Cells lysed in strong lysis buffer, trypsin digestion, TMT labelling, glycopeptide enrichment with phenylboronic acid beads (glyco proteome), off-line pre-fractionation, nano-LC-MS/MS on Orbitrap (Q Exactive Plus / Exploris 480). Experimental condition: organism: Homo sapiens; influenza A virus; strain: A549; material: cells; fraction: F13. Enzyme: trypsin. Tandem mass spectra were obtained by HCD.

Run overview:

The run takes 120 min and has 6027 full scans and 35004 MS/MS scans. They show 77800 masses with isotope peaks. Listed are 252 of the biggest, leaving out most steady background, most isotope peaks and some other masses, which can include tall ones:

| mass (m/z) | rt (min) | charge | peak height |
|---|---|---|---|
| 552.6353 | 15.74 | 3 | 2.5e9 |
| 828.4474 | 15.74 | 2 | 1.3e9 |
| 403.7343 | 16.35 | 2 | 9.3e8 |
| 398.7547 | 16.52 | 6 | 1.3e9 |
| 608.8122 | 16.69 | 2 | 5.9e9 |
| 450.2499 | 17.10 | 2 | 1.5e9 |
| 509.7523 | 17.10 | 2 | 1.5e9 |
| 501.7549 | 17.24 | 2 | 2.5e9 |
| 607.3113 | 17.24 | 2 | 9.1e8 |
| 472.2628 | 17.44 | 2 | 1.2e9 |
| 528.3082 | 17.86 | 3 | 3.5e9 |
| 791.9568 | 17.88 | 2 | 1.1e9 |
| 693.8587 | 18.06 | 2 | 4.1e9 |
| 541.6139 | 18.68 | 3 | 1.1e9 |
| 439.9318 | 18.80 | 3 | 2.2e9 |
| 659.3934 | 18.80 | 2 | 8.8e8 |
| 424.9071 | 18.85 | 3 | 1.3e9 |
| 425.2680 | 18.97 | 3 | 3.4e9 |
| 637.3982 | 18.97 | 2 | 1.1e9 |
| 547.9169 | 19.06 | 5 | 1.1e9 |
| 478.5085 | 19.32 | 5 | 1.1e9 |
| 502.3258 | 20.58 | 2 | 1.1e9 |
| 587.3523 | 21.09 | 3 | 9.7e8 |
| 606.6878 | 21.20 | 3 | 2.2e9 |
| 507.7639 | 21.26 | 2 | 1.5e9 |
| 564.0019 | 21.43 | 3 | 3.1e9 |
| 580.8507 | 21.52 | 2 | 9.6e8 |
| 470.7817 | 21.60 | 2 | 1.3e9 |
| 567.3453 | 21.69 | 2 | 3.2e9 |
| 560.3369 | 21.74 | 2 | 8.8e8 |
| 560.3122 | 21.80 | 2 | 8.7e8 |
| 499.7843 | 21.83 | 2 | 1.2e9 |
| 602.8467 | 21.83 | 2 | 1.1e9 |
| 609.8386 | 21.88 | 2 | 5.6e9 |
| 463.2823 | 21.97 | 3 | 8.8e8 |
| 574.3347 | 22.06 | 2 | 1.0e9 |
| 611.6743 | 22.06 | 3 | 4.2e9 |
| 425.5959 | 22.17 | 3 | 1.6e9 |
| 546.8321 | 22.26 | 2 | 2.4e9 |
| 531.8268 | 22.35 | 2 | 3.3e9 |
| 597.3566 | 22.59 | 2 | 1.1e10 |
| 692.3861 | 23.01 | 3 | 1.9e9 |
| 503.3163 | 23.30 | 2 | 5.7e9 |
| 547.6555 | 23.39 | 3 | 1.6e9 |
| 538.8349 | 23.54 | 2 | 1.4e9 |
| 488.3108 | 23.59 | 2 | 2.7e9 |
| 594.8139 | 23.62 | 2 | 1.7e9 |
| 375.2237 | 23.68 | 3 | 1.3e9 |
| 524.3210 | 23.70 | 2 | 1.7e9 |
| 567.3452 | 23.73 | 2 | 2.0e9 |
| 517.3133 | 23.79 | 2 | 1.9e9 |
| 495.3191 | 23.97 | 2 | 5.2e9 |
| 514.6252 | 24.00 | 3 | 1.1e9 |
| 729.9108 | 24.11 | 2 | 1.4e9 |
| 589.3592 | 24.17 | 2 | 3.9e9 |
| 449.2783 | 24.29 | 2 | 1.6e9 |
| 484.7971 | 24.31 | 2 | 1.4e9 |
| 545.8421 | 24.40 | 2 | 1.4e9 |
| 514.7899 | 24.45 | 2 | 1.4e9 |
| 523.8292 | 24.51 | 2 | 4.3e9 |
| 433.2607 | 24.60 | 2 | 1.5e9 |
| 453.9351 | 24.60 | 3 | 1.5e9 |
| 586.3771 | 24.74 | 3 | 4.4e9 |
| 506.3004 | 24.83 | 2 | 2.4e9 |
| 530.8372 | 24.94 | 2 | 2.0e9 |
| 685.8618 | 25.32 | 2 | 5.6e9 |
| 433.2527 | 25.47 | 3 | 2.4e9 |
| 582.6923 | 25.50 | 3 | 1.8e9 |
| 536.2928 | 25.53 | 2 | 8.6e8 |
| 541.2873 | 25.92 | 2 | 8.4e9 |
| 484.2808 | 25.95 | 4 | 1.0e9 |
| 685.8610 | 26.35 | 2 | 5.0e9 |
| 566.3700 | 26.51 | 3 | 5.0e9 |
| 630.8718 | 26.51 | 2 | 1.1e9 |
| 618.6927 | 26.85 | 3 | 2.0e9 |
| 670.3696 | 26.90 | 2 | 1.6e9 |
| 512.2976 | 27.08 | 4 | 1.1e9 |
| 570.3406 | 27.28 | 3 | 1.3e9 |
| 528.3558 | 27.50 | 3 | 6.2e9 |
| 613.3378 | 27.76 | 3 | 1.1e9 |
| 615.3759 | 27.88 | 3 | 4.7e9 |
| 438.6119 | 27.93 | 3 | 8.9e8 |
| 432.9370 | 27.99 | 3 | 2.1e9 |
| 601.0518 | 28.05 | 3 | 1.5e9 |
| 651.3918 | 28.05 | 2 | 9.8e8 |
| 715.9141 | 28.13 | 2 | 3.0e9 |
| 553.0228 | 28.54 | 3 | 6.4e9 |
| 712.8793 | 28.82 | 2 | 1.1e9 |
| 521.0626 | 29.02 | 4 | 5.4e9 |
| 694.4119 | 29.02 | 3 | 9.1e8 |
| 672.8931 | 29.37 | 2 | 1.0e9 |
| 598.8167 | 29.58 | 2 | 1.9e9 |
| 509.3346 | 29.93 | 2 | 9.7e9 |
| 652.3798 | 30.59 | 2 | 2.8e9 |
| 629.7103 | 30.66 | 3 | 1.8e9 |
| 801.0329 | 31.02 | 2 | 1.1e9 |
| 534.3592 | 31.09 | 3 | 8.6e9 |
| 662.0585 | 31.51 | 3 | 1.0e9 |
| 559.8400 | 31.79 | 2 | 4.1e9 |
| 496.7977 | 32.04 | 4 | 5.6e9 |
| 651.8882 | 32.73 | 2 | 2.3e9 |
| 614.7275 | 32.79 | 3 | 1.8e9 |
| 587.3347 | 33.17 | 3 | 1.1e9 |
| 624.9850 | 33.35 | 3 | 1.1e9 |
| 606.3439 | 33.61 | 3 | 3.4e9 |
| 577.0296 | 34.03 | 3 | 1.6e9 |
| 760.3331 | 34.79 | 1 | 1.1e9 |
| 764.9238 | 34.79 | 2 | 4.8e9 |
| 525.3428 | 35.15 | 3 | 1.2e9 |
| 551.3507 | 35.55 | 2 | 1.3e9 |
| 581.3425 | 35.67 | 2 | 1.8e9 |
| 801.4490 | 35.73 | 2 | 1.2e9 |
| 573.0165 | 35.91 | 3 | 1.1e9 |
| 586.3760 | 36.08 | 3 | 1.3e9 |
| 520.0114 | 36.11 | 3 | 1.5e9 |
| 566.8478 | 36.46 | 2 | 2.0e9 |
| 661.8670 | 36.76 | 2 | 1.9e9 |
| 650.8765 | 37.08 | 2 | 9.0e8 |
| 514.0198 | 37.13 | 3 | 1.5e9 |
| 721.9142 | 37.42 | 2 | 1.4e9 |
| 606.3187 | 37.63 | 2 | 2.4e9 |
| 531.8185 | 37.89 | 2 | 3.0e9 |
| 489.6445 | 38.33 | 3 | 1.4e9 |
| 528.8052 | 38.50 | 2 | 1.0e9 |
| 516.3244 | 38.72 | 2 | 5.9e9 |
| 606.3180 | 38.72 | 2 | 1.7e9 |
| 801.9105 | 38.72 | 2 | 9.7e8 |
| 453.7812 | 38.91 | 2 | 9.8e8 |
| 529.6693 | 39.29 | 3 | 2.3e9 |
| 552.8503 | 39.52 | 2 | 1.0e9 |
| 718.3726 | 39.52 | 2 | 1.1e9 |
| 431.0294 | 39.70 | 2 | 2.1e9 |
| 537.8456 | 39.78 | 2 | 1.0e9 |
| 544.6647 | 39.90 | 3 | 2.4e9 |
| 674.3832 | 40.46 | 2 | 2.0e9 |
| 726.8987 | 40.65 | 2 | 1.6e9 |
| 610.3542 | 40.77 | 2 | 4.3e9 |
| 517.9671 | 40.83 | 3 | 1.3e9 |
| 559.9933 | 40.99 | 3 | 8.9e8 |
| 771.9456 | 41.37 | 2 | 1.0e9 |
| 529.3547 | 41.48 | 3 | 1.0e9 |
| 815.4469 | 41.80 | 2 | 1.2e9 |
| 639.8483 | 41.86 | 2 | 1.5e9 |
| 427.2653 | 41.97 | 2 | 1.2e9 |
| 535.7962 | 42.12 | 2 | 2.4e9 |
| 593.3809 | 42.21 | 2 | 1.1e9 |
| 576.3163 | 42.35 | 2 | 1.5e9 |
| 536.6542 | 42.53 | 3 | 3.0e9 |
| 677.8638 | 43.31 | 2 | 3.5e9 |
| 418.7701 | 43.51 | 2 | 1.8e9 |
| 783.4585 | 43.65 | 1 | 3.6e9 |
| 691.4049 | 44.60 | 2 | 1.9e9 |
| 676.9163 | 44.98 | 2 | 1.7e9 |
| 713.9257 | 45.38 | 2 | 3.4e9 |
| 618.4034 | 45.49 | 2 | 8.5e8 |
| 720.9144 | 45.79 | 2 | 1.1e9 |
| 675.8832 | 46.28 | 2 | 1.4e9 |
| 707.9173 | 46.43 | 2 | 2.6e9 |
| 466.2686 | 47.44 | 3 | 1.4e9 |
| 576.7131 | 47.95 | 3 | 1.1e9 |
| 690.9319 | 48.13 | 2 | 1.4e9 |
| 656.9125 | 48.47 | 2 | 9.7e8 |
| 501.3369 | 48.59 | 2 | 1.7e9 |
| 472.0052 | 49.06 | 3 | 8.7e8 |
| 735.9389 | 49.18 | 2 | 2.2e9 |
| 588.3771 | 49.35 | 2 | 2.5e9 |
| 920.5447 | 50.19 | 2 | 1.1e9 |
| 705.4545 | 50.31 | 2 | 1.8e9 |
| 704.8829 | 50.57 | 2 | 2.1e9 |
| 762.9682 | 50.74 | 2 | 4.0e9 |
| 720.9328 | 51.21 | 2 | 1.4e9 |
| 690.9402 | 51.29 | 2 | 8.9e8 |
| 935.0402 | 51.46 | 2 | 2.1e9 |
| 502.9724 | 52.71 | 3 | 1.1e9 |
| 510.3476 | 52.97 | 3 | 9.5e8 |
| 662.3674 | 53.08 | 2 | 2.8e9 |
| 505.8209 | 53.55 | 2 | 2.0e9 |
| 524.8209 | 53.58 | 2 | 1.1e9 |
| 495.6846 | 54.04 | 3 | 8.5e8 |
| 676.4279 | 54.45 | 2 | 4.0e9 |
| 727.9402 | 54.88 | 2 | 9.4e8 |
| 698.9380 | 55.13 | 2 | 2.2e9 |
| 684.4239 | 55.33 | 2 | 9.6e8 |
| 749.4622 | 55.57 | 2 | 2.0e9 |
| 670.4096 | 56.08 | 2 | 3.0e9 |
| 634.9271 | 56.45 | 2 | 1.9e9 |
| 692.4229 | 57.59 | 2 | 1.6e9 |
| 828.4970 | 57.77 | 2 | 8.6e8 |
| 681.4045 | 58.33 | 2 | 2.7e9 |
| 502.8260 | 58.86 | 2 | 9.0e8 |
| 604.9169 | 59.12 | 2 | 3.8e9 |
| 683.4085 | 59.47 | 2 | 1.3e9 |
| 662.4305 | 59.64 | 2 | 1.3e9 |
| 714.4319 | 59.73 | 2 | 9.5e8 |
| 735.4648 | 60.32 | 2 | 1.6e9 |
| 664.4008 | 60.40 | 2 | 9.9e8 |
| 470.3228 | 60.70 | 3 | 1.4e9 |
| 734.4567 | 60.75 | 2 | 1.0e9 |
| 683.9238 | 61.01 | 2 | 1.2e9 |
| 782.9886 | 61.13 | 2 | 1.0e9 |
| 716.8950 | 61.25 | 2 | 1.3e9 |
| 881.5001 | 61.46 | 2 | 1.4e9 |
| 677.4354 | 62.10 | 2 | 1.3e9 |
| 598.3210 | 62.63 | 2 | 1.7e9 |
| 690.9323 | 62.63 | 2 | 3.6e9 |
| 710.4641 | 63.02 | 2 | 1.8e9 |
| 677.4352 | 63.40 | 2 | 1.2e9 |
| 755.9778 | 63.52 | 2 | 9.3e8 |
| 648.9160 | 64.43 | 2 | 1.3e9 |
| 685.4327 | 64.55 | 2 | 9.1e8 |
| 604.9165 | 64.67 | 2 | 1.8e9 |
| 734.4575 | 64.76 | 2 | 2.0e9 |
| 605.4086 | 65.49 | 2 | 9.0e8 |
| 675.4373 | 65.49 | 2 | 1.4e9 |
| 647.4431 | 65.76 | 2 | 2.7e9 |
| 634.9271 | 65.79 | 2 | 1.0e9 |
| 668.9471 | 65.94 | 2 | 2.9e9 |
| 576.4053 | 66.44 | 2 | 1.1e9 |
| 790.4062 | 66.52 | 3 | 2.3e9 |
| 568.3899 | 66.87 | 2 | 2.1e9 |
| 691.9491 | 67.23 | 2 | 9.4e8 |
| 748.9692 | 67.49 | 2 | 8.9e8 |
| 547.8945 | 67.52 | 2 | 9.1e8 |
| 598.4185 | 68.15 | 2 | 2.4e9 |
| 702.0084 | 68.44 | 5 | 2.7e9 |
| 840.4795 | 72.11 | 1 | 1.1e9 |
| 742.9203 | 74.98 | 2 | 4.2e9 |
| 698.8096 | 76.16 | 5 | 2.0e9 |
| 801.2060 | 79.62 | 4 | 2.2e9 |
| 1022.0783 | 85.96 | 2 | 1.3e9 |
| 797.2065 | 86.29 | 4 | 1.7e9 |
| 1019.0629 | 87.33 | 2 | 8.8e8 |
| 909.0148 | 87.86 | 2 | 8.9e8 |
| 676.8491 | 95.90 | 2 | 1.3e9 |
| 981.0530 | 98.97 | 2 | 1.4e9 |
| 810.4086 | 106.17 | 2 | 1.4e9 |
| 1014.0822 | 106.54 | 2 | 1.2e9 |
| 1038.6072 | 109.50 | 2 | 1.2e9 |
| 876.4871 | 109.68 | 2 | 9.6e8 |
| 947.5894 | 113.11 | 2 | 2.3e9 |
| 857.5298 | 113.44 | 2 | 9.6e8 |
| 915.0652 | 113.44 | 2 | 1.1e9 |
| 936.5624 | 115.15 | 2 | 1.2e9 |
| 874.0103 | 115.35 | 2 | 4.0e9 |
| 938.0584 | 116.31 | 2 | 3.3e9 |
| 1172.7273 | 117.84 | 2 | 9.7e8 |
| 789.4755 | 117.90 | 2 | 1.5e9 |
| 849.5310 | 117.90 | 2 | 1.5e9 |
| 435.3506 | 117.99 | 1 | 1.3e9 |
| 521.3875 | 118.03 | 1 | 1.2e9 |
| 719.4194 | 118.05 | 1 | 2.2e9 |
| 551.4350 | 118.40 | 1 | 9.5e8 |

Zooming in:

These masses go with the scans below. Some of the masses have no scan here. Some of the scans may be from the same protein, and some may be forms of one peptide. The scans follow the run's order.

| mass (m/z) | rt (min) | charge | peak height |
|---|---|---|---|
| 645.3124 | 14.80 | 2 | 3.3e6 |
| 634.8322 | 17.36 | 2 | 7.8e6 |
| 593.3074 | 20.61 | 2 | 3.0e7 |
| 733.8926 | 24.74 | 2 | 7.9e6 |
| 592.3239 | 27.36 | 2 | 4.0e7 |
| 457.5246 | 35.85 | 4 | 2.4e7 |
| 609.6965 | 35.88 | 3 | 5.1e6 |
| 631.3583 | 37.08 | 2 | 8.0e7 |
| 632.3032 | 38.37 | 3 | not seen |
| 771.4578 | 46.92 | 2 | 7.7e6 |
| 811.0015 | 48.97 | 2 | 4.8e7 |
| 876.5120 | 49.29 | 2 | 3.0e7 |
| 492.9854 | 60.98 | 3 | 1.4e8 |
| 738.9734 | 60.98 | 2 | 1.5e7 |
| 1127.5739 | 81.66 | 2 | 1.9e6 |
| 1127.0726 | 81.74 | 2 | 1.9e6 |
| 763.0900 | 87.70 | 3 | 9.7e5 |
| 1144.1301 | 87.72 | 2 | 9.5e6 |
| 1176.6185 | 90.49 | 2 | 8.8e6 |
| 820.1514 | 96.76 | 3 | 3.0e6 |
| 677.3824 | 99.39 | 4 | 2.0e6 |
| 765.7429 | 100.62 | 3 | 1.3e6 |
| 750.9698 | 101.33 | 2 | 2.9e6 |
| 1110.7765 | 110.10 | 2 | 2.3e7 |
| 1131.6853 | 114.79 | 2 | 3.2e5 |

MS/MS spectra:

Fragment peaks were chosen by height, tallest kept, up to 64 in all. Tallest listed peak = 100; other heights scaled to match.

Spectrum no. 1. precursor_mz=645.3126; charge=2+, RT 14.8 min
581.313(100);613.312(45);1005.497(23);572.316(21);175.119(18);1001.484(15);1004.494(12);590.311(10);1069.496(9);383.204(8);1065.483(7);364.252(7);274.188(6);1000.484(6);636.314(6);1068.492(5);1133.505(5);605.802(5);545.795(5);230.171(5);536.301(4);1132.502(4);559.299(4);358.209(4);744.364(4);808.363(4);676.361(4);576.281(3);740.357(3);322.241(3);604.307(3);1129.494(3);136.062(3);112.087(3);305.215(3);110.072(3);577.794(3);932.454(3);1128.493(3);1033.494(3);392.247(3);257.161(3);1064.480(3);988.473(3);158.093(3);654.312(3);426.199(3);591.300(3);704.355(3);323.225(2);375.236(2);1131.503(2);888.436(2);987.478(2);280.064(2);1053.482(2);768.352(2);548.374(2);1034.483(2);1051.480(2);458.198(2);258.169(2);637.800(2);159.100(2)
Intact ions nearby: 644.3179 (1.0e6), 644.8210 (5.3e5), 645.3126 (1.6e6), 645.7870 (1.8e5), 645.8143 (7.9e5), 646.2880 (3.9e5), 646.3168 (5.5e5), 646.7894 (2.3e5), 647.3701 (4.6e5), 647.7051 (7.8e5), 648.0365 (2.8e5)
Peptide: [+304.2071]-SM[+15.9949]DNM[+15.9949]TVR
Probability: 0.90
From: Adrenodoxin, mitochondrial (FDX1, P10109)
Annotated peaks: 613.312 [precursor-CH4SO++], 572.316 [y5-CH4SO+], 175.119 [y1+], 590.311 [b3-CH4SO+], 364.252 [a1+], 274.188 [y2+], 636.314 [y5+], 358.209 [y3-NH3+], 740.357 [a4+], 112.087 [immonium R-NH3], 305.215 [tag ion], 392.247 [b1+], 257.161 [y2-NH3+], 158.093 [y1-NH3+], 654.312 [b3+], 704.355 [b4-CH4SO+], 375.236 [y3+], 768.352 [b4+]

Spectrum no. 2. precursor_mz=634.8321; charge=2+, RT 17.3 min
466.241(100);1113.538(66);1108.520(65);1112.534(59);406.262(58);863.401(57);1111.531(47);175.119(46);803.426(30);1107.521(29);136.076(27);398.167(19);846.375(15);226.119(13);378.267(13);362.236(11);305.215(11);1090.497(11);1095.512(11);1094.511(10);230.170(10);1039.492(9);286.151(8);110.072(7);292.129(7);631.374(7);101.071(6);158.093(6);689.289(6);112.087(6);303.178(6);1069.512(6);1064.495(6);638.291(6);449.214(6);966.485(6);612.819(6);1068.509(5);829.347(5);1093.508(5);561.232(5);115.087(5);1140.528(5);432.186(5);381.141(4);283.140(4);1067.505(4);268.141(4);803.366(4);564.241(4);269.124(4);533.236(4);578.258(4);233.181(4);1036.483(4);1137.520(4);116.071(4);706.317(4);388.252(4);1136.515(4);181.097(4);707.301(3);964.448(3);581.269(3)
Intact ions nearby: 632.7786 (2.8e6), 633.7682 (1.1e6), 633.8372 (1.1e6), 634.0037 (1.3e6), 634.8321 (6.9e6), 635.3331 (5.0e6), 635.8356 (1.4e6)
Peptide: [+304.2071]-TPQGDYQR
Probability: 0.99
From: PR domain zinc finger protein 10 (PRDM10, Q9NQV6)
Annotated peaks: 466.241 [y3+], 406.262 [b1+], 863.401 [y7+], 175.119 [y1+], 803.426 [b5+], 136.076 [immonium Y], 398.167 [internal-PQGD], 846.375 [y7-NH3+], 226.119 [internal-PQ], 378.267 [a1+], 305.215 [tag ion], 286.151 [y2-NH3+], 292.129 [internal-YQ], 631.374 [b3+], 101.071 [immonium Q], 158.093 [y1-NH3+], 689.289 [internal-PQGDYQ], 112.087 [immonium R-NH3], 303.178 [y2+], 638.291 [y5+], 449.214 [y3-NH3+], 966.485 [b6+], 561.232 [internal-PQGDY], 283.140 [internal-PQG], 564.241 [y4-NH3+], 581.269 [y4+]

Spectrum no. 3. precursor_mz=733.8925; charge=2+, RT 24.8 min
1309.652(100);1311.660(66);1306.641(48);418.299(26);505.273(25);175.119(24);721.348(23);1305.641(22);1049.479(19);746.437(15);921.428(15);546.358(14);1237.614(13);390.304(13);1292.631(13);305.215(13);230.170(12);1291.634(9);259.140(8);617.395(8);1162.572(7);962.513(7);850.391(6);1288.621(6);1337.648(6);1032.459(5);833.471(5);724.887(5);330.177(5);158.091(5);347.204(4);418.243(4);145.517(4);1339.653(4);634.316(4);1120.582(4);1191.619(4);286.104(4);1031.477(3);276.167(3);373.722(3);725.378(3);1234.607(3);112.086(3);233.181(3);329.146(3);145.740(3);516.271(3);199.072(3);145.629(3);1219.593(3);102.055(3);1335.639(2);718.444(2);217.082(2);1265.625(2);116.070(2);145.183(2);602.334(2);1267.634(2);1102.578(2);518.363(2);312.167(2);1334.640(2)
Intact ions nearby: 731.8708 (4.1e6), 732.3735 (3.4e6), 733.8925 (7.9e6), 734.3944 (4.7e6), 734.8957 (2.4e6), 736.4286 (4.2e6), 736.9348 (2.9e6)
Peptide: [+304.2071]-LQAESESAATR
Probability: 0.99
From: Signal-induced proliferation-associated protein 1 (SIPA1, Q96FS4)
Annotated peaks: 418.299 [b1+], 505.273 [y5+], 175.119 [y1+], 721.348 [y7+], 1049.479 [y10+], 746.437 [b4+], 921.428 [y9+], 546.358 [b2+], 390.304 [a1+], 305.215 [tag ion], 259.140 [y2-NH3+], 617.395 [b3+], 962.513 [b6+], 850.391 [y8+], 1032.459 [y10-NH3+], 833.471 [b5+], 724.887 [precursor-H2O++], 330.177 [y3-NH3+], 158.091 [y1-NH3+], 347.204 [y3+], 418.243 [y4+], 634.316 [y6+], 1120.582 [b8+], 1191.619 [b9+], 1031.477 [y10-H2O+], 276.167 [y2+], 725.378 [precursor-NH3++], 112.086 [immonium R-NH3], 329.146 [internal-QAE], 199.072 [internal-ES-H2O], 102.055 [immonium E], 718.444 [a4+], 217.082 [internal-ES], 1102.578 [b8-H2O+], 518.363 [a2+]

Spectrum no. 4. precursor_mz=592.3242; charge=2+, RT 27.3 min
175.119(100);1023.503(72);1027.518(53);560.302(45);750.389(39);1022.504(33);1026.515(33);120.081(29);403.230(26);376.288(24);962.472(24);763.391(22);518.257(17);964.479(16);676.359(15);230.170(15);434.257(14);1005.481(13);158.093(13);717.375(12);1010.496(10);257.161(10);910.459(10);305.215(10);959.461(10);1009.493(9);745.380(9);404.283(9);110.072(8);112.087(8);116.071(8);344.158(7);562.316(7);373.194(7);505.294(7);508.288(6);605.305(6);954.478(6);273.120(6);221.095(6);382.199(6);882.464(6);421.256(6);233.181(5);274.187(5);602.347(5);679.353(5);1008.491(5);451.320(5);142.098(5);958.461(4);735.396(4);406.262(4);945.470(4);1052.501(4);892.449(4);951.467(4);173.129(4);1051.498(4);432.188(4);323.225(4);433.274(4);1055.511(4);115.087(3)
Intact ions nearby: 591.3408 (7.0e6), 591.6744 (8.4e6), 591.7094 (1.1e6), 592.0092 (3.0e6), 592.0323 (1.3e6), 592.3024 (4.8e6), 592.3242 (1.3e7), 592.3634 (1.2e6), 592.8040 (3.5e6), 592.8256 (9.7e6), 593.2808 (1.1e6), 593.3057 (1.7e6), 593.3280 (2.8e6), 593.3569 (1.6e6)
Peptide: [+304.2071]-EAGNSFVR
Probability: 0.99
From: 1-phosphatidylinositol 4,5-bisphosphate phosphodiesterase delta-3 (PLCD3, Q8N3E9)
Annotated peaks: 175.119 [y1+], 750.389 [y7+], 120.081 [immonium F], 763.391 [b5+], 676.359 [b4+], 434.257 [b1+], 158.093 [y1-NH3+], 257.161 [y2-NH3+], 910.459 [b6+], 305.215 [tag ion], 745.380 [b5-H2O+], 112.087 [immonium R-NH3], 562.316 [b3+], 505.294 [b2+], 508.288 [y4+], 605.305 [y5-NH3+], 882.464 [a6+], 421.256 [y3+], 274.187 [y2+], 679.353 [y6+], 735.396 [a5+], 406.262 [a1+], 892.449 [b6-H2O+]

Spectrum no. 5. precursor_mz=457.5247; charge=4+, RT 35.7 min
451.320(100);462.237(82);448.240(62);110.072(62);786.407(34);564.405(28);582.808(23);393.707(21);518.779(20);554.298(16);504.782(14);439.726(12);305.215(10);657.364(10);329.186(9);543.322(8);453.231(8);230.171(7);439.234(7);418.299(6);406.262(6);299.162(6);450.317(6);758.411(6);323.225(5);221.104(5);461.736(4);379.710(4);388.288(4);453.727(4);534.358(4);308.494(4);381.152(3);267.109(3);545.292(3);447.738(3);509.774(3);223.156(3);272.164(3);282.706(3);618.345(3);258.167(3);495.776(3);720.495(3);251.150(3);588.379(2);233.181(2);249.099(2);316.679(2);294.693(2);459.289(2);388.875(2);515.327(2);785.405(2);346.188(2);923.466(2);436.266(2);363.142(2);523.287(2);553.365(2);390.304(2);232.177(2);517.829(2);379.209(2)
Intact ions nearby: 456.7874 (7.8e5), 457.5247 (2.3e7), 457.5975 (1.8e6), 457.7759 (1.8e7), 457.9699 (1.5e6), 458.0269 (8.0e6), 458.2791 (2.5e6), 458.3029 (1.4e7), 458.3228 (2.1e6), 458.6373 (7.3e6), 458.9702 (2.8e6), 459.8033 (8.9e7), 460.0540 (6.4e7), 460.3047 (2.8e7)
Peptide: [+304.2071]-THNEHLAGVLK[+304.2071]
Probability: 0.99
From: Transcription initiation factor IIE subunit beta (GTF2E2, P29084)
Annotated peaks: 451.320 [y1+], 462.237 [b5++], 110.072 [immonium H], 786.407 [b4+], 564.405 [y2+], 582.808 [b8++], 393.707 [b4++], 518.779 [b6++], 554.298 [b7++], 305.215 [tag ion], 657.364 [b3+], 329.186 [b3++], 543.322 [b2+], 453.231 [b5-H2O++], 406.262 [b1+], 758.411 [a4+], 453.727 [b5-NH3++], 308.494 [b5+++], 381.152 [internal-HNE], 267.109 [internal-EH], 545.292 [b7-H2O++], 509.774 [b6-H2O++], 223.156 [internal-HL-CO], 272.164 [b2++], 282.706 [y2++], 720.495 [y4+], 251.150 [internal-HL], 249.099 [internal-EH-H2O], 388.875 [b8+++], 515.327 [a2+], 346.188 [b6+++], 923.466 [b5+], 363.142 [internal-HNE-H2O], 379.209 [internal-HLAG]

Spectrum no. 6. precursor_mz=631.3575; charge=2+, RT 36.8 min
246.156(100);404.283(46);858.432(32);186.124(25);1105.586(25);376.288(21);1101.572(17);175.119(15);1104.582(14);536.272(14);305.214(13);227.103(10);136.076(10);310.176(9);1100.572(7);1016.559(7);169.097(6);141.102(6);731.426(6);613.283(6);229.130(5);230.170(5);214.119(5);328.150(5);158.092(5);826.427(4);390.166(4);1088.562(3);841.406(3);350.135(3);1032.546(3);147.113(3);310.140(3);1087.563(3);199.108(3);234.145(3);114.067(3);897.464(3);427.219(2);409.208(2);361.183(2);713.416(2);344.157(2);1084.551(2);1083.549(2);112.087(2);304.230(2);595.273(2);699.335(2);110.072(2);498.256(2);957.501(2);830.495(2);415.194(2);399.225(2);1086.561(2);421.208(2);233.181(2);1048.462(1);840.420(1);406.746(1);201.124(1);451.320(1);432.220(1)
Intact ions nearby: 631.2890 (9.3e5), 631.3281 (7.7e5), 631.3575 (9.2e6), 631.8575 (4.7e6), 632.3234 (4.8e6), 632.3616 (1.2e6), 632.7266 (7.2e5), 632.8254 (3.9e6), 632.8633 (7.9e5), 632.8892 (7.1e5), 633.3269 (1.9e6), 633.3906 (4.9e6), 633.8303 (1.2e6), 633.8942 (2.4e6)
Peptide: [+304.2071]-VPETVADAR
Probability: 0.99
From: Adrenodoxin, mitochondrial (FDX1, P10109)
Annotated peaks: 246.156 [y2+], 404.283 [b1+], 858.432 [y8+], 376.288 [a1+], 175.119 [y1+], 305.214 [tag ion], 227.103 [internal-PE], 1016.559 [b7+], 731.426 [b4+], 613.283 [internal-PETVAD], 229.130 [y2-NH3+], 328.150 [internal-PET], 158.092 [y1-NH3+], 841.406 [y8-NH3+], 310.140 [internal-PET-H2O], 199.108 [internal-PE-CO], 427.219 [internal-PETV], 361.183 [y3+], 713.416 [b4-H2O+], 344.157 [y3-NH3+], 112.087 [immonium R-NH3], 498.256 [internal-PETVA], 830.495 [b5+], 415.194 [y4-NH3+], 421.208 [y8-NH3++], 840.420 [y8-H2O+], 201.124 [internal-TV], 432.220 [y4+]

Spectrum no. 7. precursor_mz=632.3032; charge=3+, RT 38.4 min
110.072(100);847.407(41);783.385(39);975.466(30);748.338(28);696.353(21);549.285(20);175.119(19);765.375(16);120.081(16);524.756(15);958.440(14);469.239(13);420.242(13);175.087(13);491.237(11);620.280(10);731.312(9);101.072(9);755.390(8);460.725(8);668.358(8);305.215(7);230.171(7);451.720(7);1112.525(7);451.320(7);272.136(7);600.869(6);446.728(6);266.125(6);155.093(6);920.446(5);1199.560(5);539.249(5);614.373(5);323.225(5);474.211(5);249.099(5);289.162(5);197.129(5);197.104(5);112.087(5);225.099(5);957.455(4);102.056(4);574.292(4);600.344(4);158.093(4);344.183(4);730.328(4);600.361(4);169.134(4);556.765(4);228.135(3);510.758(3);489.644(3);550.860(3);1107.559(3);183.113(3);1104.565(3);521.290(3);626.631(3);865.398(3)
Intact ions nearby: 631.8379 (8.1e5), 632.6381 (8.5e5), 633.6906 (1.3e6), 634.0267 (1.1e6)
Peptide: [+304.2071]-DEFSHQVQEW[+15.9949]NR
Probability: 0.90
From: Transcription elongation factor SPT6 (SUPT6H, Q7KZ85)
Annotated peaks: 110.072 [immonium H], 847.407 [y6+], 783.385 [b4+], 975.466 [y7+], 748.338 [y5+], 696.353 [b3+], 549.285 [b2+], 175.119 [y1+], 765.375 [b4-H2O+], 120.081 [immonium F], 524.756 [b6++], 958.440 [y7-NH3+], 420.242 [b1+], 491.237 [y3+], 620.280 [y4+], 731.312 [y5-NH3+], 101.072 [immonium Q], 755.390 [a4+], 460.725 [b5++], 668.358 [a3+], 305.215 [tag ion], 451.720 [b5-H2O++], 1112.525 [y8+], 272.136 [y2-NH3+], 266.125 [internal-HQ], 920.446 [b5+], 1199.560 [y9+], 474.211 [y3-NH3+], 289.162 [y2+], 197.104 [internal-SH-CO], 112.087 [immonium R-NH3], 225.099 [internal-SH], 957.455 [y7-H2O+], 102.056 [immonium E], 574.292 [b7++], 158.093 [y1-NH3+], 730.328 [y5-H2O+], 556.765 [y8++], 228.135 [internal-QV], 521.290 [a2+], 626.631 [precursor-NH3+++]

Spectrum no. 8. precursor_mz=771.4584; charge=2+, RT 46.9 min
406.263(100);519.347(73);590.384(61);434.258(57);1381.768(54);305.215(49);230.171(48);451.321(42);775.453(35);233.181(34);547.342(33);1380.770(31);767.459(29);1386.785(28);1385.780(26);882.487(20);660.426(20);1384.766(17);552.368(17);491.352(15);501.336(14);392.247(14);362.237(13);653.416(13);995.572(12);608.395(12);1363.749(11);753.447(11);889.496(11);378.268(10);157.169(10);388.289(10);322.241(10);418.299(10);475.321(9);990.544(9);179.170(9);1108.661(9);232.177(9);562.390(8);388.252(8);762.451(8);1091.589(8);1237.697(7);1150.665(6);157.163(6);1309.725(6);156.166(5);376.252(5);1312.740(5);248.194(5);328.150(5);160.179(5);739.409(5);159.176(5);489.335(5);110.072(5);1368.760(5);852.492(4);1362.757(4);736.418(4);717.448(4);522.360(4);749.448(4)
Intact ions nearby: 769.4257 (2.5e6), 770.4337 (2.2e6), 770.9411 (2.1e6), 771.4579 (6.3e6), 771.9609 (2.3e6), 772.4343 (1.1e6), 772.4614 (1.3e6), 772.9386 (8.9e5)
Peptide: [+304.2071]-EIIDNTTK[+304.2071]
Probability: 0.99
From: Unconventional myosin-X (MYO10, Q9HD67)
Annotated peaks: 406.263 [a1+], 519.347 [a2+], 434.258 [b1+], 305.215 [tag ion], 451.321 [y1+], 775.453 [b4+], 547.342 [b2+], 767.459 [y4+], 882.487 [y5+], 660.426 [b3+], 552.368 [y2+], 653.416 [y3+], 995.572 [y6+], 889.496 [b5+], 990.544 [b6+], 1108.661 [y7+], 762.451 [precursor-H2O++], 1091.589 [b7+], 749.448 [y4-H2O+]

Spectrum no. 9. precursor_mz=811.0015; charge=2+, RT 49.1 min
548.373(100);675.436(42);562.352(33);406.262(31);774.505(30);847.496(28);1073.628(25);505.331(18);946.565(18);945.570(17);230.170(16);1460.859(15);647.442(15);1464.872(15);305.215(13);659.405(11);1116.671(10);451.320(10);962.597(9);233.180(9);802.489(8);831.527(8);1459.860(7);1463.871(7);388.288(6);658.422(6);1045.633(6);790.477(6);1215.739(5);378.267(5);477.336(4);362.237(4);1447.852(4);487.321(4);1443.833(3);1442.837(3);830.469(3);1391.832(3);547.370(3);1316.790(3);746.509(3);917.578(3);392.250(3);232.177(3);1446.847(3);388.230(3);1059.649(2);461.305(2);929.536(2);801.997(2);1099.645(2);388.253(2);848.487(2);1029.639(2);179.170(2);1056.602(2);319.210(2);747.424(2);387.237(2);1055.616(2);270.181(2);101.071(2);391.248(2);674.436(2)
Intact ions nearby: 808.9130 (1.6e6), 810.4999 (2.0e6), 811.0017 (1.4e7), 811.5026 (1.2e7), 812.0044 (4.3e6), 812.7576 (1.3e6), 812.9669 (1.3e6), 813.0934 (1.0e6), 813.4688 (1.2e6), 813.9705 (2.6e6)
Peptide: [+304.2071]-TVGIVGNQPK[+304.2071]
Probability: 0.99
From: Propionyl-CoA carboxylase beta chain, mitochondrial (PCCB, P05166)
Annotated peaks: 548.373 [y2+], 675.436 [b4+], 562.352 [b3+], 406.262 [b1+], 774.505 [b5+], 847.496 [y5+], 1073.628 [b8+], 505.331 [b2+], 946.565 [y6+], 945.570 [b7+], 647.442 [a4+], 305.215 [tag ion], 659.405 [y3-NH3+], 1116.671 [y8+], 451.320 [y1+], 802.489 [precursor-NH3++], 831.527 [b6+], 658.422 [y3-H2O+], 1045.633 [a8+], 790.477 [y4+], 1215.739 [y9+], 378.267 [a1+], 477.336 [a2+], 487.321 [b2-H2O+], 830.469 [y5-NH3+], 746.509 [a5+], 917.578 [a7+], 1059.649 [y7+], 929.536 [y6-NH3+], 801.997 [precursor-H2O++], 1099.645 [y8-NH3+], 1056.602 [b8-NH3+], 1055.616 [b8-H2O+], 270.181 [internal-VGI], 101.071 [immonium Q]

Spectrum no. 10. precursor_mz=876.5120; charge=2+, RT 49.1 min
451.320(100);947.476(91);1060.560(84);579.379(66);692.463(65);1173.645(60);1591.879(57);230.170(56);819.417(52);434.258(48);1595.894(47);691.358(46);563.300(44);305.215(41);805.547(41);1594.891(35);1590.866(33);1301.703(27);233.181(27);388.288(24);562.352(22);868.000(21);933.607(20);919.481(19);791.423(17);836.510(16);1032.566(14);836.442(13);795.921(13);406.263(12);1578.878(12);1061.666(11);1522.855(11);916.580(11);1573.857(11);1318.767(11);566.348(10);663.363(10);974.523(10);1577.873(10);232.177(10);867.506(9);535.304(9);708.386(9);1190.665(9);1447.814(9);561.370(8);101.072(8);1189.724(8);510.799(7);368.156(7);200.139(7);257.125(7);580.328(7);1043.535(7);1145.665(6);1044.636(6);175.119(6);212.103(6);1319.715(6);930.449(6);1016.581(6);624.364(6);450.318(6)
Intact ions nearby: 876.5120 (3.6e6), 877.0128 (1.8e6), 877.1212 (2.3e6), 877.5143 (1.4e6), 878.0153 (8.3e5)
Peptide: [+304.2071]-EEQQQLLQK[+304.2071]
Probability: 0.99
From: General transcription and DNA repair factor IIH helicase/translocase subunit XPB (ERCC3, P19447)
Annotated peaks: 451.320 [y1+], 947.476 [b5+], 1060.560 [b6+], 579.379 [y2+], 692.463 [y3+], 1173.645 [b7+], 819.417 [b4+], 434.258 [b1+], 691.358 [b3+], 563.300 [b2+], 305.215 [tag ion], 805.547 [y4+], 1301.703 [b8+], 562.352 [y2-NH3+], 868.000 [precursor-NH3++], 933.607 [y5+], 919.481 [a5+], 791.423 [a4+], 1032.566 [a6+], 406.263 [a1+], 1061.666 [y6+], 916.580 [y5-NH3+], 1318.767 [y8+], 663.363 [a3+], 867.506 [precursor-H2O++], 535.304 [a2+], 561.370 [y2-H2O+], 101.072 [immonium Q], 1189.724 [y7+], 257.125 [internal-QQ], 1043.535 [b6-NH3+], 1044.636 [y6-NH3+], 930.449 [b5-NH3+]

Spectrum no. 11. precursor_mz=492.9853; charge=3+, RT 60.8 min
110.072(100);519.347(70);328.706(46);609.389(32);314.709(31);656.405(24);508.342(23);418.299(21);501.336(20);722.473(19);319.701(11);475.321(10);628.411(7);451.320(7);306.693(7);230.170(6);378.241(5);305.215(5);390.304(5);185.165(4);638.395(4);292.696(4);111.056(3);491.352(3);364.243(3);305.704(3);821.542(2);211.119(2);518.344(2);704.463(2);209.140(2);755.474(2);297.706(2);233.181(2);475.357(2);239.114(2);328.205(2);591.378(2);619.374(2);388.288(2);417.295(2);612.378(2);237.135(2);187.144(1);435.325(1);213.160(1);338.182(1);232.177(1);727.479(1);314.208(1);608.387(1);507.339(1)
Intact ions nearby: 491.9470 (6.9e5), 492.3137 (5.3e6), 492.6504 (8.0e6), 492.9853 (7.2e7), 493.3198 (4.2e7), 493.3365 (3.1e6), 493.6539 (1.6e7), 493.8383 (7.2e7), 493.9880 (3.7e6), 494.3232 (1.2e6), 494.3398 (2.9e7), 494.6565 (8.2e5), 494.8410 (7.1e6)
Peptide: [+304.2071]-LTHVLTGK[+304.2071]
Probability: 0.99
From: Stromal cell-derived factor 2-like protein 1 (SDF2L1, Q9HCN8)
Annotated peaks: 110.072 [immonium H], 519.347 [b2+], 328.706 [b3++], 609.389 [y3+], 656.405 [b3+], 508.342 [y2+], 418.299 [b1+], 501.336 [b2-H2O+], 722.473 [y4+], 319.701 [b3-H2O++], 628.411 [a3+], 451.320 [y1+], 378.241 [b4++], 305.215 [tag ion], 390.304 [a1+], 185.165 [internal-VL-CO], 638.395 [b3-H2O+], 491.352 [a2+], 821.542 [y5+], 211.119 [internal-TH-CO], 704.463 [y4-H2O+], 209.140 [internal-HV-CO], 755.474 [b4+], 239.114 [internal-TH], 591.378 [y3-H2O+], 237.135 [internal-HV], 213.160 [internal-VL], 338.182 [internal-THV], 727.479 [a4+], 314.208 [internal-VLT]

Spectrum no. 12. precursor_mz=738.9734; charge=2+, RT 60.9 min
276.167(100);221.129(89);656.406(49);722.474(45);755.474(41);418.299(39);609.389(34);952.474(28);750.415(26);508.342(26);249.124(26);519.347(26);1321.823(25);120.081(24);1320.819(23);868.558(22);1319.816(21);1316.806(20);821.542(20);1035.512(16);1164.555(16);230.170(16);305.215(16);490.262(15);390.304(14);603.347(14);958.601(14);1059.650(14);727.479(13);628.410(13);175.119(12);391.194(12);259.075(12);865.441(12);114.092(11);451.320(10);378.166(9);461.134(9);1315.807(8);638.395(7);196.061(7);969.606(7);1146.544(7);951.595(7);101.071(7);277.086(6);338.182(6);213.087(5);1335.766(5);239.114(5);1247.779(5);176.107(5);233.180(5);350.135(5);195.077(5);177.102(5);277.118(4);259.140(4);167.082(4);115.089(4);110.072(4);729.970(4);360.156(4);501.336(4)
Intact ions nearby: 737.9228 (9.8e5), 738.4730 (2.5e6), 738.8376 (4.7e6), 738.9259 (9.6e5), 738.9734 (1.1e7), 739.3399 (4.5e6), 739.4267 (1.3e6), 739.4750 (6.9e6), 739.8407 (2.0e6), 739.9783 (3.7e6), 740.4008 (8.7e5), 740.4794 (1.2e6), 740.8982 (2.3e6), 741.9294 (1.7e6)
Same neutral mass as scan 11, in a different charge state and at about the same time. Shared peaks include that scan's b2+, b3+, b4+, y1+, y2+, y3+, y4+ and y5+.
Peptide: [+304.2071]-LTHVLTGK[+304.2071]
Probability: 0.99
From: Stromal cell-derived factor 2-like protein 1 (SDF2L1, Q9HCN8)
Annotated peaks: 656.406 [b3+], 722.474 [y4+], 755.474 [b4+], 418.299 [b1+], 609.389 [y3+], 508.342 [y2+], 519.347 [b2+], 868.558 [b5+], 821.542 [y5+], 305.215 [tag ion], 390.304 [a1+], 958.601 [y6+], 1059.650 [y7+], 727.479 [a4+], 628.410 [a3+], 451.320 [y1+], 638.395 [b3-H2O+], 969.606 [b6+], 951.595 [b6-H2O+], 338.182 [internal-THV], 110.072 [immonium H], 729.970 [precursor-H2O++], 501.336 [b2-H2O+]

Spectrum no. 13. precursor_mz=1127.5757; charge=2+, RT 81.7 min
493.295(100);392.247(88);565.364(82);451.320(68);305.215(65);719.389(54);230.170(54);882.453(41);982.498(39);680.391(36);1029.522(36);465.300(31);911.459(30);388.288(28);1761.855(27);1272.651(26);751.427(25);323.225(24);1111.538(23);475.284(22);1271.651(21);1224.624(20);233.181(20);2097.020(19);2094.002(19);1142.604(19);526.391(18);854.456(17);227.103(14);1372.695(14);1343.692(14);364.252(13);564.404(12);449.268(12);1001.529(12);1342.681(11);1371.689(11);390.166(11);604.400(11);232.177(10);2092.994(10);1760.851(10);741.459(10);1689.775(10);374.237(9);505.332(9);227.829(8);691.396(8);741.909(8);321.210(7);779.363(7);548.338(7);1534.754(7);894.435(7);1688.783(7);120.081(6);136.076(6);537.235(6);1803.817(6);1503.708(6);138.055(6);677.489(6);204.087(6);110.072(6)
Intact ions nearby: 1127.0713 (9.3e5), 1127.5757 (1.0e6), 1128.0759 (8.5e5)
Peptide: [+304.2071]-STPEYFLEAC[+57.0215]ADNK[+304.2071] with an M+1 precursor
Probability: 0.99
From: Splicing factor Cactin (CACTIN, Q8WUQ7)
Annotated peaks: 493.295 [b2+], 392.247 [b1+], 565.364 [y2+], 451.320 [y1+], 305.215 [tag ion], 719.389 [b4+], 882.453 [b5+], 982.498 [y6+], 680.391 [y3+], 1029.522 [b6+], 465.300 [a2+], 911.459 [y5+], 1761.855 [y12+ iso1], 1272.651 [b8+ iso1], 751.427 [y4+], 1111.538 [y7+], 475.284 [b2-H2O+], 1271.651 [b8+], 1224.624 [y8+], 1142.604 [b7+], 854.456 [a5+], 227.103 [internal-PE], 1372.695 [y9+ iso1], 1343.692 [b9+ iso1], 364.252 [a1+], 1001.529 [a6+], 1342.681 [b9+], 1371.689 [y9+], 390.166 [internal-PEY], 1760.851 [y12+], 1689.775 [b12+ iso1], 691.396 [a4+], 779.363 [internal-PEYFLE], 548.338 [y2-NH3+], 1534.754 [y10+], 894.435 [y5-NH3+], 1688.783 [b12+], 120.081 [immonium F], 136.076 [immonium Y], 537.235 [internal-PEYF]

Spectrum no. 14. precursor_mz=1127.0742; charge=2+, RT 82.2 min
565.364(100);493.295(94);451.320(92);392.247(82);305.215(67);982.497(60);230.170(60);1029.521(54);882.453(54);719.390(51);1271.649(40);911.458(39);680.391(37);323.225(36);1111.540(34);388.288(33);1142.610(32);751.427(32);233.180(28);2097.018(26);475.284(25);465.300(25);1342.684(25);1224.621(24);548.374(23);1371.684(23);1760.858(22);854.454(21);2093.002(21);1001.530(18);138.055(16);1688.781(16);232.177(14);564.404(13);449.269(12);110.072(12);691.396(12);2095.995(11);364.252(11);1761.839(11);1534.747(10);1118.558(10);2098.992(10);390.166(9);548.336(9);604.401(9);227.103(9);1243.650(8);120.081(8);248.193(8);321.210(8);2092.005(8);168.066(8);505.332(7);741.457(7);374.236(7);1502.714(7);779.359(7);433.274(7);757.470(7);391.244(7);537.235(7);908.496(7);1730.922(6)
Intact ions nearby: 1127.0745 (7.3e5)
Peptide: [+304.2071]-STPEYFLEAC[+57.0215]ADNK[+304.2071]
Probability: 0.99
From: Splicing factor Cactin (CACTIN, Q8WUQ7)
Annotated peaks: 565.364 [y2+], 493.295 [b2+], 451.320 [y1+], 392.247 [b1+], 305.215 [tag ion], 982.497 [y6+], 1029.521 [b6+], 882.453 [b5+], 719.390 [b4+], 1271.649 [b8+], 911.458 [y5+], 680.391 [y3+], 1111.540 [y7+], 1142.610 [b7+], 751.427 [y4+], 475.284 [b2-H2O+], 465.300 [a2+], 1342.684 [b9+], 1224.621 [y8+], 1371.684 [y9+], 1760.858 [y12+], 854.454 [a5+], 1001.530 [a6+], 1688.781 [b12+], 691.396 [a4+], 364.252 [a1+], 1534.747 [y10+], 1118.558 [precursor-NH3++], 390.166 [internal-PEY], 548.336 [y2-NH3+], 227.103 [internal-PE], 1243.650 [a8+], 120.081 [immonium F], 1502.714 [b10+], 779.359 [internal-PEYFLE], 537.235 [internal-PEYF]

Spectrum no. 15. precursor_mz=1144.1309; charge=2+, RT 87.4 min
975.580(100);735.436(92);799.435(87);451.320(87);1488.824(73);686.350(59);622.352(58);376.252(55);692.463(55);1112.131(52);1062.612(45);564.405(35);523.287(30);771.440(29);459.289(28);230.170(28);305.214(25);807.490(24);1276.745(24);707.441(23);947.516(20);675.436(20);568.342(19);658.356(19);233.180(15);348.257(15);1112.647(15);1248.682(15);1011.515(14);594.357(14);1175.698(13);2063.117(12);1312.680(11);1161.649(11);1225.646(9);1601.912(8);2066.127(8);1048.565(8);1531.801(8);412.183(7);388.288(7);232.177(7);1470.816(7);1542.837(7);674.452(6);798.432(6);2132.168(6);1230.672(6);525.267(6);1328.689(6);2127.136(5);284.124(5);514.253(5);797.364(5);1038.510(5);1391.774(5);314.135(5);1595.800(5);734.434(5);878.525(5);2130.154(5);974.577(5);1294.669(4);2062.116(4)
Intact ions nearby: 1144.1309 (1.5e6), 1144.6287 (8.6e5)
Peptide: [+304.2071]-AM[+15.9949]YLPDTLSPADQLK[+304.2071]
Probability: 0.99
From: Mitochondrial proton/calcium exchanger protein (LETM1, O95202)
Annotated peaks: 975.580 [y6+], 735.436 [b4-CH4SO+], 799.435 [b4+], 451.320 [y1+], 1488.824 [y11+], 686.350 [b3+], 622.352 [b3-CH4SO+], 376.252 [b1+], 692.463 [y3+], 1112.131 [precursor-CH4SO++], 1062.612 [y7+], 564.405 [y2+], 523.287 [b2+], 771.440 [a4+], 459.289 [b2-CH4SO+], 305.214 [tag ion], 807.490 [y4+], 1276.745 [y9+], 947.516 [b6-CH4SO+], 675.436 [y3-NH3+], 658.356 [a3+], 348.257 [a1+], 1248.682 [b9-CH4SO+], 1011.515 [b6+], 1175.698 [y8+], 1312.680 [b9+], 1161.649 [b8-CH4SO+], 1225.646 [b8+], 1601.912 [y12+], 1048.565 [b7-CH4SO+], 1531.801 [b12-CH4SO+], 412.183 [internal-PADQ], 1470.816 [y11-H2O+], 674.452 [y3-H2O+], 525.267 [internal-PADQL], 284.124 [internal-PAD], 514.253 [internal-PDTLS], 1391.774 [y10+], 314.135 [internal-PDT], 1595.800 [b12+], 878.525 [y5+], 1294.669 [b9-H2O+]

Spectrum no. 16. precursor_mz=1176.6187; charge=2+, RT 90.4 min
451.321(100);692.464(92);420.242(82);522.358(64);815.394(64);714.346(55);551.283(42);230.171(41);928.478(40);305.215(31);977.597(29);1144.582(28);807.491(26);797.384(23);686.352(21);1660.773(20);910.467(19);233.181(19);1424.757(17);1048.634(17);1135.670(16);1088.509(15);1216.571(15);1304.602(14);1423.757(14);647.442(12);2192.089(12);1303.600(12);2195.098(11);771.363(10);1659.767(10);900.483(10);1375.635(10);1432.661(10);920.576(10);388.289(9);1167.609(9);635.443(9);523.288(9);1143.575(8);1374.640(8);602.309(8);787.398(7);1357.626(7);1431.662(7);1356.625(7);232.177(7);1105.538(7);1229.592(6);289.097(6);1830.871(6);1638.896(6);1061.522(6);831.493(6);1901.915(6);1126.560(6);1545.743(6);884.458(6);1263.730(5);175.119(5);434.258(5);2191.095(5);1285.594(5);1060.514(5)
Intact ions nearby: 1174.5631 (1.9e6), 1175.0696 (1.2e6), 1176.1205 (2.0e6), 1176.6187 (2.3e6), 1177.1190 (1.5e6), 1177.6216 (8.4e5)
Peptide: [+304.2071]-DMYTIC[+57.0215]QSAGLDGLAK[+304.2071] with an M+1 precursor
Probability: 0.99
From: Transcription elongation factor SPT6 (SUPT6H, Q7KZ85)
Annotated peaks: 451.321 [y1+], 692.464 [y4+], 420.242 [b1+], 522.358 [y2+], 815.394 [b4+], 714.346 [b3+], 551.283 [b2+], 928.478 [b5+], 305.215 [tag ion], 977.597 [y7+], 807.491 [y5+], 797.384 [b4-H2O+], 686.352 [a3+], 1660.773 [b12+ iso1], 910.467 [b5-H2O+], 1424.757 [y11+ iso1], 1048.634 [y8+], 1135.670 [y9+], 1088.509 [b6+], 1216.571 [b7+], 1304.602 [b8+ iso1], 1423.757 [y11+], 1303.600 [b8+], 1659.767 [b12+], 900.483 [a5+], 1375.635 [b9+ iso1], 1432.661 [b10+ iso1], 920.576 [y6+], 1167.609 [precursor-NH3++], 635.443 [y3+], 523.288 [a2+], 1374.640 [b9+], 787.398 [a4+], 1357.626 [b9-H2O+ iso1], 1431.662 [b10+], 1356.625 [b9-H2O+], 289.097 [internal-C[+57.0215]Q], 1061.522 [a6+ iso1], 1263.730 [y10+], 1285.594 [b8-H2O+], 1060.514 [a6+]

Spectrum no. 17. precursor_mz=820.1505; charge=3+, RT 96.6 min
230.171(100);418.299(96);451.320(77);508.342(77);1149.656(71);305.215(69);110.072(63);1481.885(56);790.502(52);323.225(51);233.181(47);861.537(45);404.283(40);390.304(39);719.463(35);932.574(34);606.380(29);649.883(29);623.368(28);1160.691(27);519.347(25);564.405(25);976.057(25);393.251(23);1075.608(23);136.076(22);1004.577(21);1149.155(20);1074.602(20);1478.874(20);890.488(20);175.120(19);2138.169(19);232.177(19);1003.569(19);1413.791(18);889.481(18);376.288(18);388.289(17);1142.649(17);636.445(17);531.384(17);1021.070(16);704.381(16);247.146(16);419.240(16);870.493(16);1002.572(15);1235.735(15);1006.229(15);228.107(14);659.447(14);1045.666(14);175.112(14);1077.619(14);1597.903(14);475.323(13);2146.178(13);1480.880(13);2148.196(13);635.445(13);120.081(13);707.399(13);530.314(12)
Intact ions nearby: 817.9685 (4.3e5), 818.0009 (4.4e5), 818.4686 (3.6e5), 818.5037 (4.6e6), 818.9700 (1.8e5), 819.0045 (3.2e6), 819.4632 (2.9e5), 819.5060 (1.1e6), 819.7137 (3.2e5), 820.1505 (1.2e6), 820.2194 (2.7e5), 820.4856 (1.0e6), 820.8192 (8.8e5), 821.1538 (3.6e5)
Peptide: [+304.2071]-LTSLAAALDENK[+304.2071]DGK[+304.2071]
Probability: 0.99
From: Mitochondrial proton/calcium exchanger protein (LETM1, O95202)
Annotated peaks: 418.299 [b1+], 451.320 [y1+], 508.342 [y2+], 305.215 [tag ion], 790.502 [b5+], 861.537 [b6+], 390.304 [a1+], 719.463 [b4+], 932.574 [b7+], 606.380 [b3+], 649.883 [y6++], 623.368 [y3+], 1160.691 [b9+], 519.347 [b2+], 976.057 [b13++], 1004.577 [b14++], 1413.791 [y7+], 1021.070 [y14++], 870.493 [y11++], 1045.666 [b8+], 1597.903 [y9+], 707.399 [y7++]

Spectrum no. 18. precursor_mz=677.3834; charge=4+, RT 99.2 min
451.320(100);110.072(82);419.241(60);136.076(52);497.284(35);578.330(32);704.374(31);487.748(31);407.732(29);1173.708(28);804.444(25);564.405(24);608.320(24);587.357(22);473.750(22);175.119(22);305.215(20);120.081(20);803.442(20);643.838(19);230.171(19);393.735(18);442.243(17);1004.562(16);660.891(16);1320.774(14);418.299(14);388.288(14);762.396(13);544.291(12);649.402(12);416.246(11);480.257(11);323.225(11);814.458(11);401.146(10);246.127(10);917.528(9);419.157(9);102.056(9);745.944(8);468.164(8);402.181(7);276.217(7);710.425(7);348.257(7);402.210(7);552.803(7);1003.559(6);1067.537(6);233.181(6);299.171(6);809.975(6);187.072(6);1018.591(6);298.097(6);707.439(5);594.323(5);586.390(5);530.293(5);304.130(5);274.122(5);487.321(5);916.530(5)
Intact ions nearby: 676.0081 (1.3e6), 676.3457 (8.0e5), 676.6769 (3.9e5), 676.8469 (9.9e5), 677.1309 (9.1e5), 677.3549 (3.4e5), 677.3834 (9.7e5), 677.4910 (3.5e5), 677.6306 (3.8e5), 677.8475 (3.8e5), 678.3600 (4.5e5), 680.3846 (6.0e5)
Peptide: [+304.2071]-LC[+57.0215]VHC[+57.0215]LQAVFPFK[+304.2071]PPQR with an M+1 precursor
Probability: 0.99
From: MAU2 chromatid cohesion factor homolog (MAU2, Q9Y6X3)
Annotated peaks: 110.072 [immonium H], 497.284 [y4+], 578.330 [b2+], 487.748 [b5++], 407.732 [b4++], 1173.708 [y7+], 608.320 [b7++], 587.357 [y7++], 175.119 [y1+], 305.215 [tag ion], 120.081 [immonium F], 643.838 [b8++], 660.891 [y8++], 1320.774 [y8+], 418.299 [b1+], 544.291 [b6++], 649.402 [a3+], 480.257 [y4-NH3+], 814.458 [b4+], 246.127 [internal-C[+57.0215]L-CO], 745.944 [y10++], 402.181 [internal-C[+57.0215]LQ], 710.425 [y9++], 299.171 [internal-QAV], 809.975 [y11++], 298.097 [internal-HC[+57.0215]], 274.122 [internal-C[+57.0215]L]

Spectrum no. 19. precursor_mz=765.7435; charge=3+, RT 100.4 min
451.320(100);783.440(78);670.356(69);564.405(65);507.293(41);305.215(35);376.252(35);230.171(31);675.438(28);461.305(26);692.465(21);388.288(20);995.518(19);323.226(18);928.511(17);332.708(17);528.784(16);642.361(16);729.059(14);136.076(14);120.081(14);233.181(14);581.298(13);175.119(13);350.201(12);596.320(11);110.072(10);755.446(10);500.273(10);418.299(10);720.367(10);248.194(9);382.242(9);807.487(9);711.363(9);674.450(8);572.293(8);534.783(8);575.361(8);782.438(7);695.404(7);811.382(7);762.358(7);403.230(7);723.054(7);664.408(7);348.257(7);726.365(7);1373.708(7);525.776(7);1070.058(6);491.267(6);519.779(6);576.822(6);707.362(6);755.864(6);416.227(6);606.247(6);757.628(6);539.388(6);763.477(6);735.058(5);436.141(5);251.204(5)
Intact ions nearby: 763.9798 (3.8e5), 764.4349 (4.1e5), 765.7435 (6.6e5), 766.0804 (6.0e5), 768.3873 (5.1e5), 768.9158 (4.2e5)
Compared with scan 15, the neutral mass is about 7.96 Da heavier. The peaks in common include that scan's b1+, y1+, y2+ and y3+.
Peptide: [+304.2071]-AMYLPDTLSPADQLK[+304.2071] with an aluminium ion in place of three protons (+23.958 Da); the site is not settled
Probability: 0.90
From: Mitochondrial proton/calcium exchanger protein (LETM1, O95202)
Annotated peaks: 451.320 [y1+], 783.440 [b4+], 670.356 [b3+], 564.405 [y2+], 507.293 [b2+], 305.215 [tag ion], 376.252 [b1+], 675.438 [y3-NH3+], 692.465 [y3+], 995.518 [b6+], 642.361 [a3+], 136.076 [immonium Y], 755.446 [a4+], 500.273 [y6++], 674.450 [y3-H2O+], 534.783 [y7-H2O++], 348.257 [a1+], 491.267 [y6-H2O++], 416.227 [y4++], 436.141 [internal-PAD[+23.9581]Q]

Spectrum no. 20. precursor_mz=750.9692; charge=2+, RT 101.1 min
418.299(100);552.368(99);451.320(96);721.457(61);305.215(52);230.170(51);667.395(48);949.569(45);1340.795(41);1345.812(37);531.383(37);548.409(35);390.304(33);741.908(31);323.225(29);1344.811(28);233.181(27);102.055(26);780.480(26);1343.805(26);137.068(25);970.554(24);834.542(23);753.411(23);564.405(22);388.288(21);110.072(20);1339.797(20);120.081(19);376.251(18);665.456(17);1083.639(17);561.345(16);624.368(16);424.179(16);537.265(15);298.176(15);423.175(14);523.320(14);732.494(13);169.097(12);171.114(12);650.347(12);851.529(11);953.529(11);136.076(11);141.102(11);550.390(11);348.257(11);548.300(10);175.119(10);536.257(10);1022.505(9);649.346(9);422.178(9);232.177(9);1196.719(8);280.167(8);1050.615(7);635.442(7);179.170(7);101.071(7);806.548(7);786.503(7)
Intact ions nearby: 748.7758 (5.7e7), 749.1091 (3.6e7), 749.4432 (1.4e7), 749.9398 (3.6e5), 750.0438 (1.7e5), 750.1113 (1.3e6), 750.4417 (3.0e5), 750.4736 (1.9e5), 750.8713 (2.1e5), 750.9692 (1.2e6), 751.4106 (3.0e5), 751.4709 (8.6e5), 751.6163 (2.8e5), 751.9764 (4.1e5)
Peptide: [+304.2071]-LLW[+3.9949]IDTK[+304.2071]
Probability: 0.90
From: Mitochondrial proton/calcium exchanger protein (LETM1, O95202)
Annotated peaks: 418.299 [b1+], 552.368 [y2+], 451.320 [y1+], 721.457 [b3+], 305.215 [tag ion], 667.395 [y3+], 949.569 [b5+], 531.383 [b2+], 390.304 [a1+], 780.480 [y4+], 970.554 [y5+], 834.542 [b4+], 1083.639 [y6+], 953.529 [y5-NH3+], 1050.615 [b6+], 806.548 [a4+]

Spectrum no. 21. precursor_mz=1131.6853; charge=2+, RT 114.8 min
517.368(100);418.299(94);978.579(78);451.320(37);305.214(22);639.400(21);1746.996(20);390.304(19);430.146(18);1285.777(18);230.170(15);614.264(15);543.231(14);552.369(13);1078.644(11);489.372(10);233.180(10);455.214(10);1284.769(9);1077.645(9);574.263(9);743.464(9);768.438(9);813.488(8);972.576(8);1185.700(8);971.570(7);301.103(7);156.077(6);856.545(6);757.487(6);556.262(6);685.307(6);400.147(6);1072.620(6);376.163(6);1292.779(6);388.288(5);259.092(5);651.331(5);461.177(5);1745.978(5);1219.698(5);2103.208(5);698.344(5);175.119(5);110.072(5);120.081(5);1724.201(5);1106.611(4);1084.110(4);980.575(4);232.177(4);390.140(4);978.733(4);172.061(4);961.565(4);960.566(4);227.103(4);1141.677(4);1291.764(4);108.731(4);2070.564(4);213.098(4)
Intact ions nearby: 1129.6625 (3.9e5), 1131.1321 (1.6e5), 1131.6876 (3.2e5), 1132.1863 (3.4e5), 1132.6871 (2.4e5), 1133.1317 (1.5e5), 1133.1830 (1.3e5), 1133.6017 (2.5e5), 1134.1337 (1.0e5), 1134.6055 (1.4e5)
Peptide: [+304.2071]-LVPELDTIVPLESTK[+304.2071]
Probability: 0.90
From: Propionyl-CoA carboxylase beta chain, mitochondrial (PCCB, P05166)
Annotated peaks: 517.368 [b2+], 418.299 [b1+], 978.579 [y6+], 451.320 [y1+], 305.214 [tag ion], 639.400 [y3+], 390.304 [a1+], 552.369 [y2+], 1078.644 [y7+ iso1], 489.372 [a2+], 455.214 [internal-PELD], 1284.769 [b9+], 1077.645 [y7+], 743.464 [b4+], 768.438 [y4+], 972.576 [b6+ iso1], 1185.700 [b8+], 971.570 [b6+], 856.545 [b5+], 556.262 [internal-PELDT], 1072.620 [b7+], 1745.978 [y13+], 961.565 [y6-H2O+ iso1], 960.566 [y6-H2O+], 227.103 [internal-PE], 1291.764 [y9+]

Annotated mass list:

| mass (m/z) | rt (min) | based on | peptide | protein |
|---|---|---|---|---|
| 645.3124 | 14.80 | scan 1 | [+304.2071]-SM[+15.9949]DNM[+15.9949]TVR | FDX1 |
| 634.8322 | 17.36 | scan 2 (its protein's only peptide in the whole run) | [+304.2071]-TPQGDYQR | PRDM10 (rests on one peptide) |
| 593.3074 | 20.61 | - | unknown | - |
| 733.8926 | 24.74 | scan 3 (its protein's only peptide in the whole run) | [+304.2071]-LQAESESAATR | SIPA1 (rests on one peptide) |
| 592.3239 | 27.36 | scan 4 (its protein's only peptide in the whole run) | [+304.2071]-EAGNSFVR | PLCD3 (rests on one peptide) |
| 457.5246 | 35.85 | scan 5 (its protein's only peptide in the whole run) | [+304.2071]-THNEHLAGVLK[+304.2071] | GTF2E2 (rests on one peptide) |
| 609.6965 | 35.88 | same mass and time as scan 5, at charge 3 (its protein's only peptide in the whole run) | [+304.2071]-THNEHLAGVLK[+304.2071] | GTF2E2 (rests on one peptide) |
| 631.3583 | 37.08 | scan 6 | [+304.2071]-VPETVADAR | FDX1 |
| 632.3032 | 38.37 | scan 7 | [+304.2071]-DEFSHQVQEW[+15.9949]NR | SUPT6H |
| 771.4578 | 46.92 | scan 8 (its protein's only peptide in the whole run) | [+304.2071]-EIIDNTTK[+304.2071] | MYO10 (rests on one peptide) |
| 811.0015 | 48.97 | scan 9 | [+304.2071]-TVGIVGNQPK[+304.2071] | PCCB |
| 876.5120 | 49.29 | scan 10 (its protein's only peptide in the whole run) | [+304.2071]-EEQQQLLQK[+304.2071] | ERCC3 (rests on one peptide) |
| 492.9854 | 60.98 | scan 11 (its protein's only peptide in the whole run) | [+304.2071]-LTHVLTGK[+304.2071] | SDF2L1 (rests on one peptide) |
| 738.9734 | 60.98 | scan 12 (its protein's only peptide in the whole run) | [+304.2071]-LTHVLTGK[+304.2071] | SDF2L1 (rests on one peptide) |
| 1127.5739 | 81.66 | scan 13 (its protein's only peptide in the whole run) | [+304.2071]-STPEYFLEAC[+57.0215]ADNK[+304.2071] with an M+1 precursor | CACTIN (rests on one peptide) |
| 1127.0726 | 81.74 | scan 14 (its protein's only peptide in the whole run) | [+304.2071]-STPEYFLEAC[+57.0215]ADNK[+304.2071] | CACTIN (rests on one peptide) |
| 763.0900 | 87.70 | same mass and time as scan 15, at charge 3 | [+304.2071]-AM[+15.9949]YLPDTLSPADQLK[+304.2071] | LETM1 |
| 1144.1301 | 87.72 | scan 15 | [+304.2071]-AM[+15.9949]YLPDTLSPADQLK[+304.2071] | LETM1 |
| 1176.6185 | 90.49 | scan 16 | [+304.2071]-DMYTIC[+57.0215]QSAGLDGLAK[+304.2071] with an M+1 precursor | SUPT6H |
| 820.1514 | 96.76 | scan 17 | [+304.2071]-LTSLAAALDENK[+304.2071]DGK[+304.2071] | LETM1 |
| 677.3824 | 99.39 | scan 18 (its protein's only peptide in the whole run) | [+304.2071]-LC[+57.0215]VHC[+57.0215]LQAVFPFK[+304.2071]PPQR with an M+1 precursor | MAU2 (rests on one peptide) |
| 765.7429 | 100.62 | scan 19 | [+304.2071]-AMYLPDTLSPADQLK[+304.2071] + an aluminium ion in place of three protons (+23.958 Da) (site open) | LETM1 |
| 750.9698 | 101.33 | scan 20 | [+304.2071]-LLW[+3.9949]IDTK[+304.2071] | LETM1 |
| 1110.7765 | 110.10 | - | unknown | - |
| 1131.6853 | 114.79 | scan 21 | [+304.2071]-LVPELDTIVPLESTK[+304.2071] | PCCB |

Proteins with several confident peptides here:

- Scans 1 and 6: 2 peptides of Adrenodoxin, mitochondrial (FDX1, P10109). These scans cover residues 159-175 of its 184 residues.
- Scans 7 and 16: 2 peptides of Transcription elongation factor SPT6 (SUPT6H, Q7KZ85). These scans cover residues 522-537 and 696-707 of its 1726 residues.
- Scans 9 and 21: 2 peptides of Propionyl-CoA carboxylase beta chain, mitochondrial (PCCB, P05166). These scans cover residues 298-312 and 351-360 of its 539 residues.
- Scans 15, 17, 19 and 20: 3 peptides of Mitochondrial proton/calcium exchanger protein (LETM1, O95202). These scans cover residues 170-176, 420-434 and 668-682 of its 739 residues.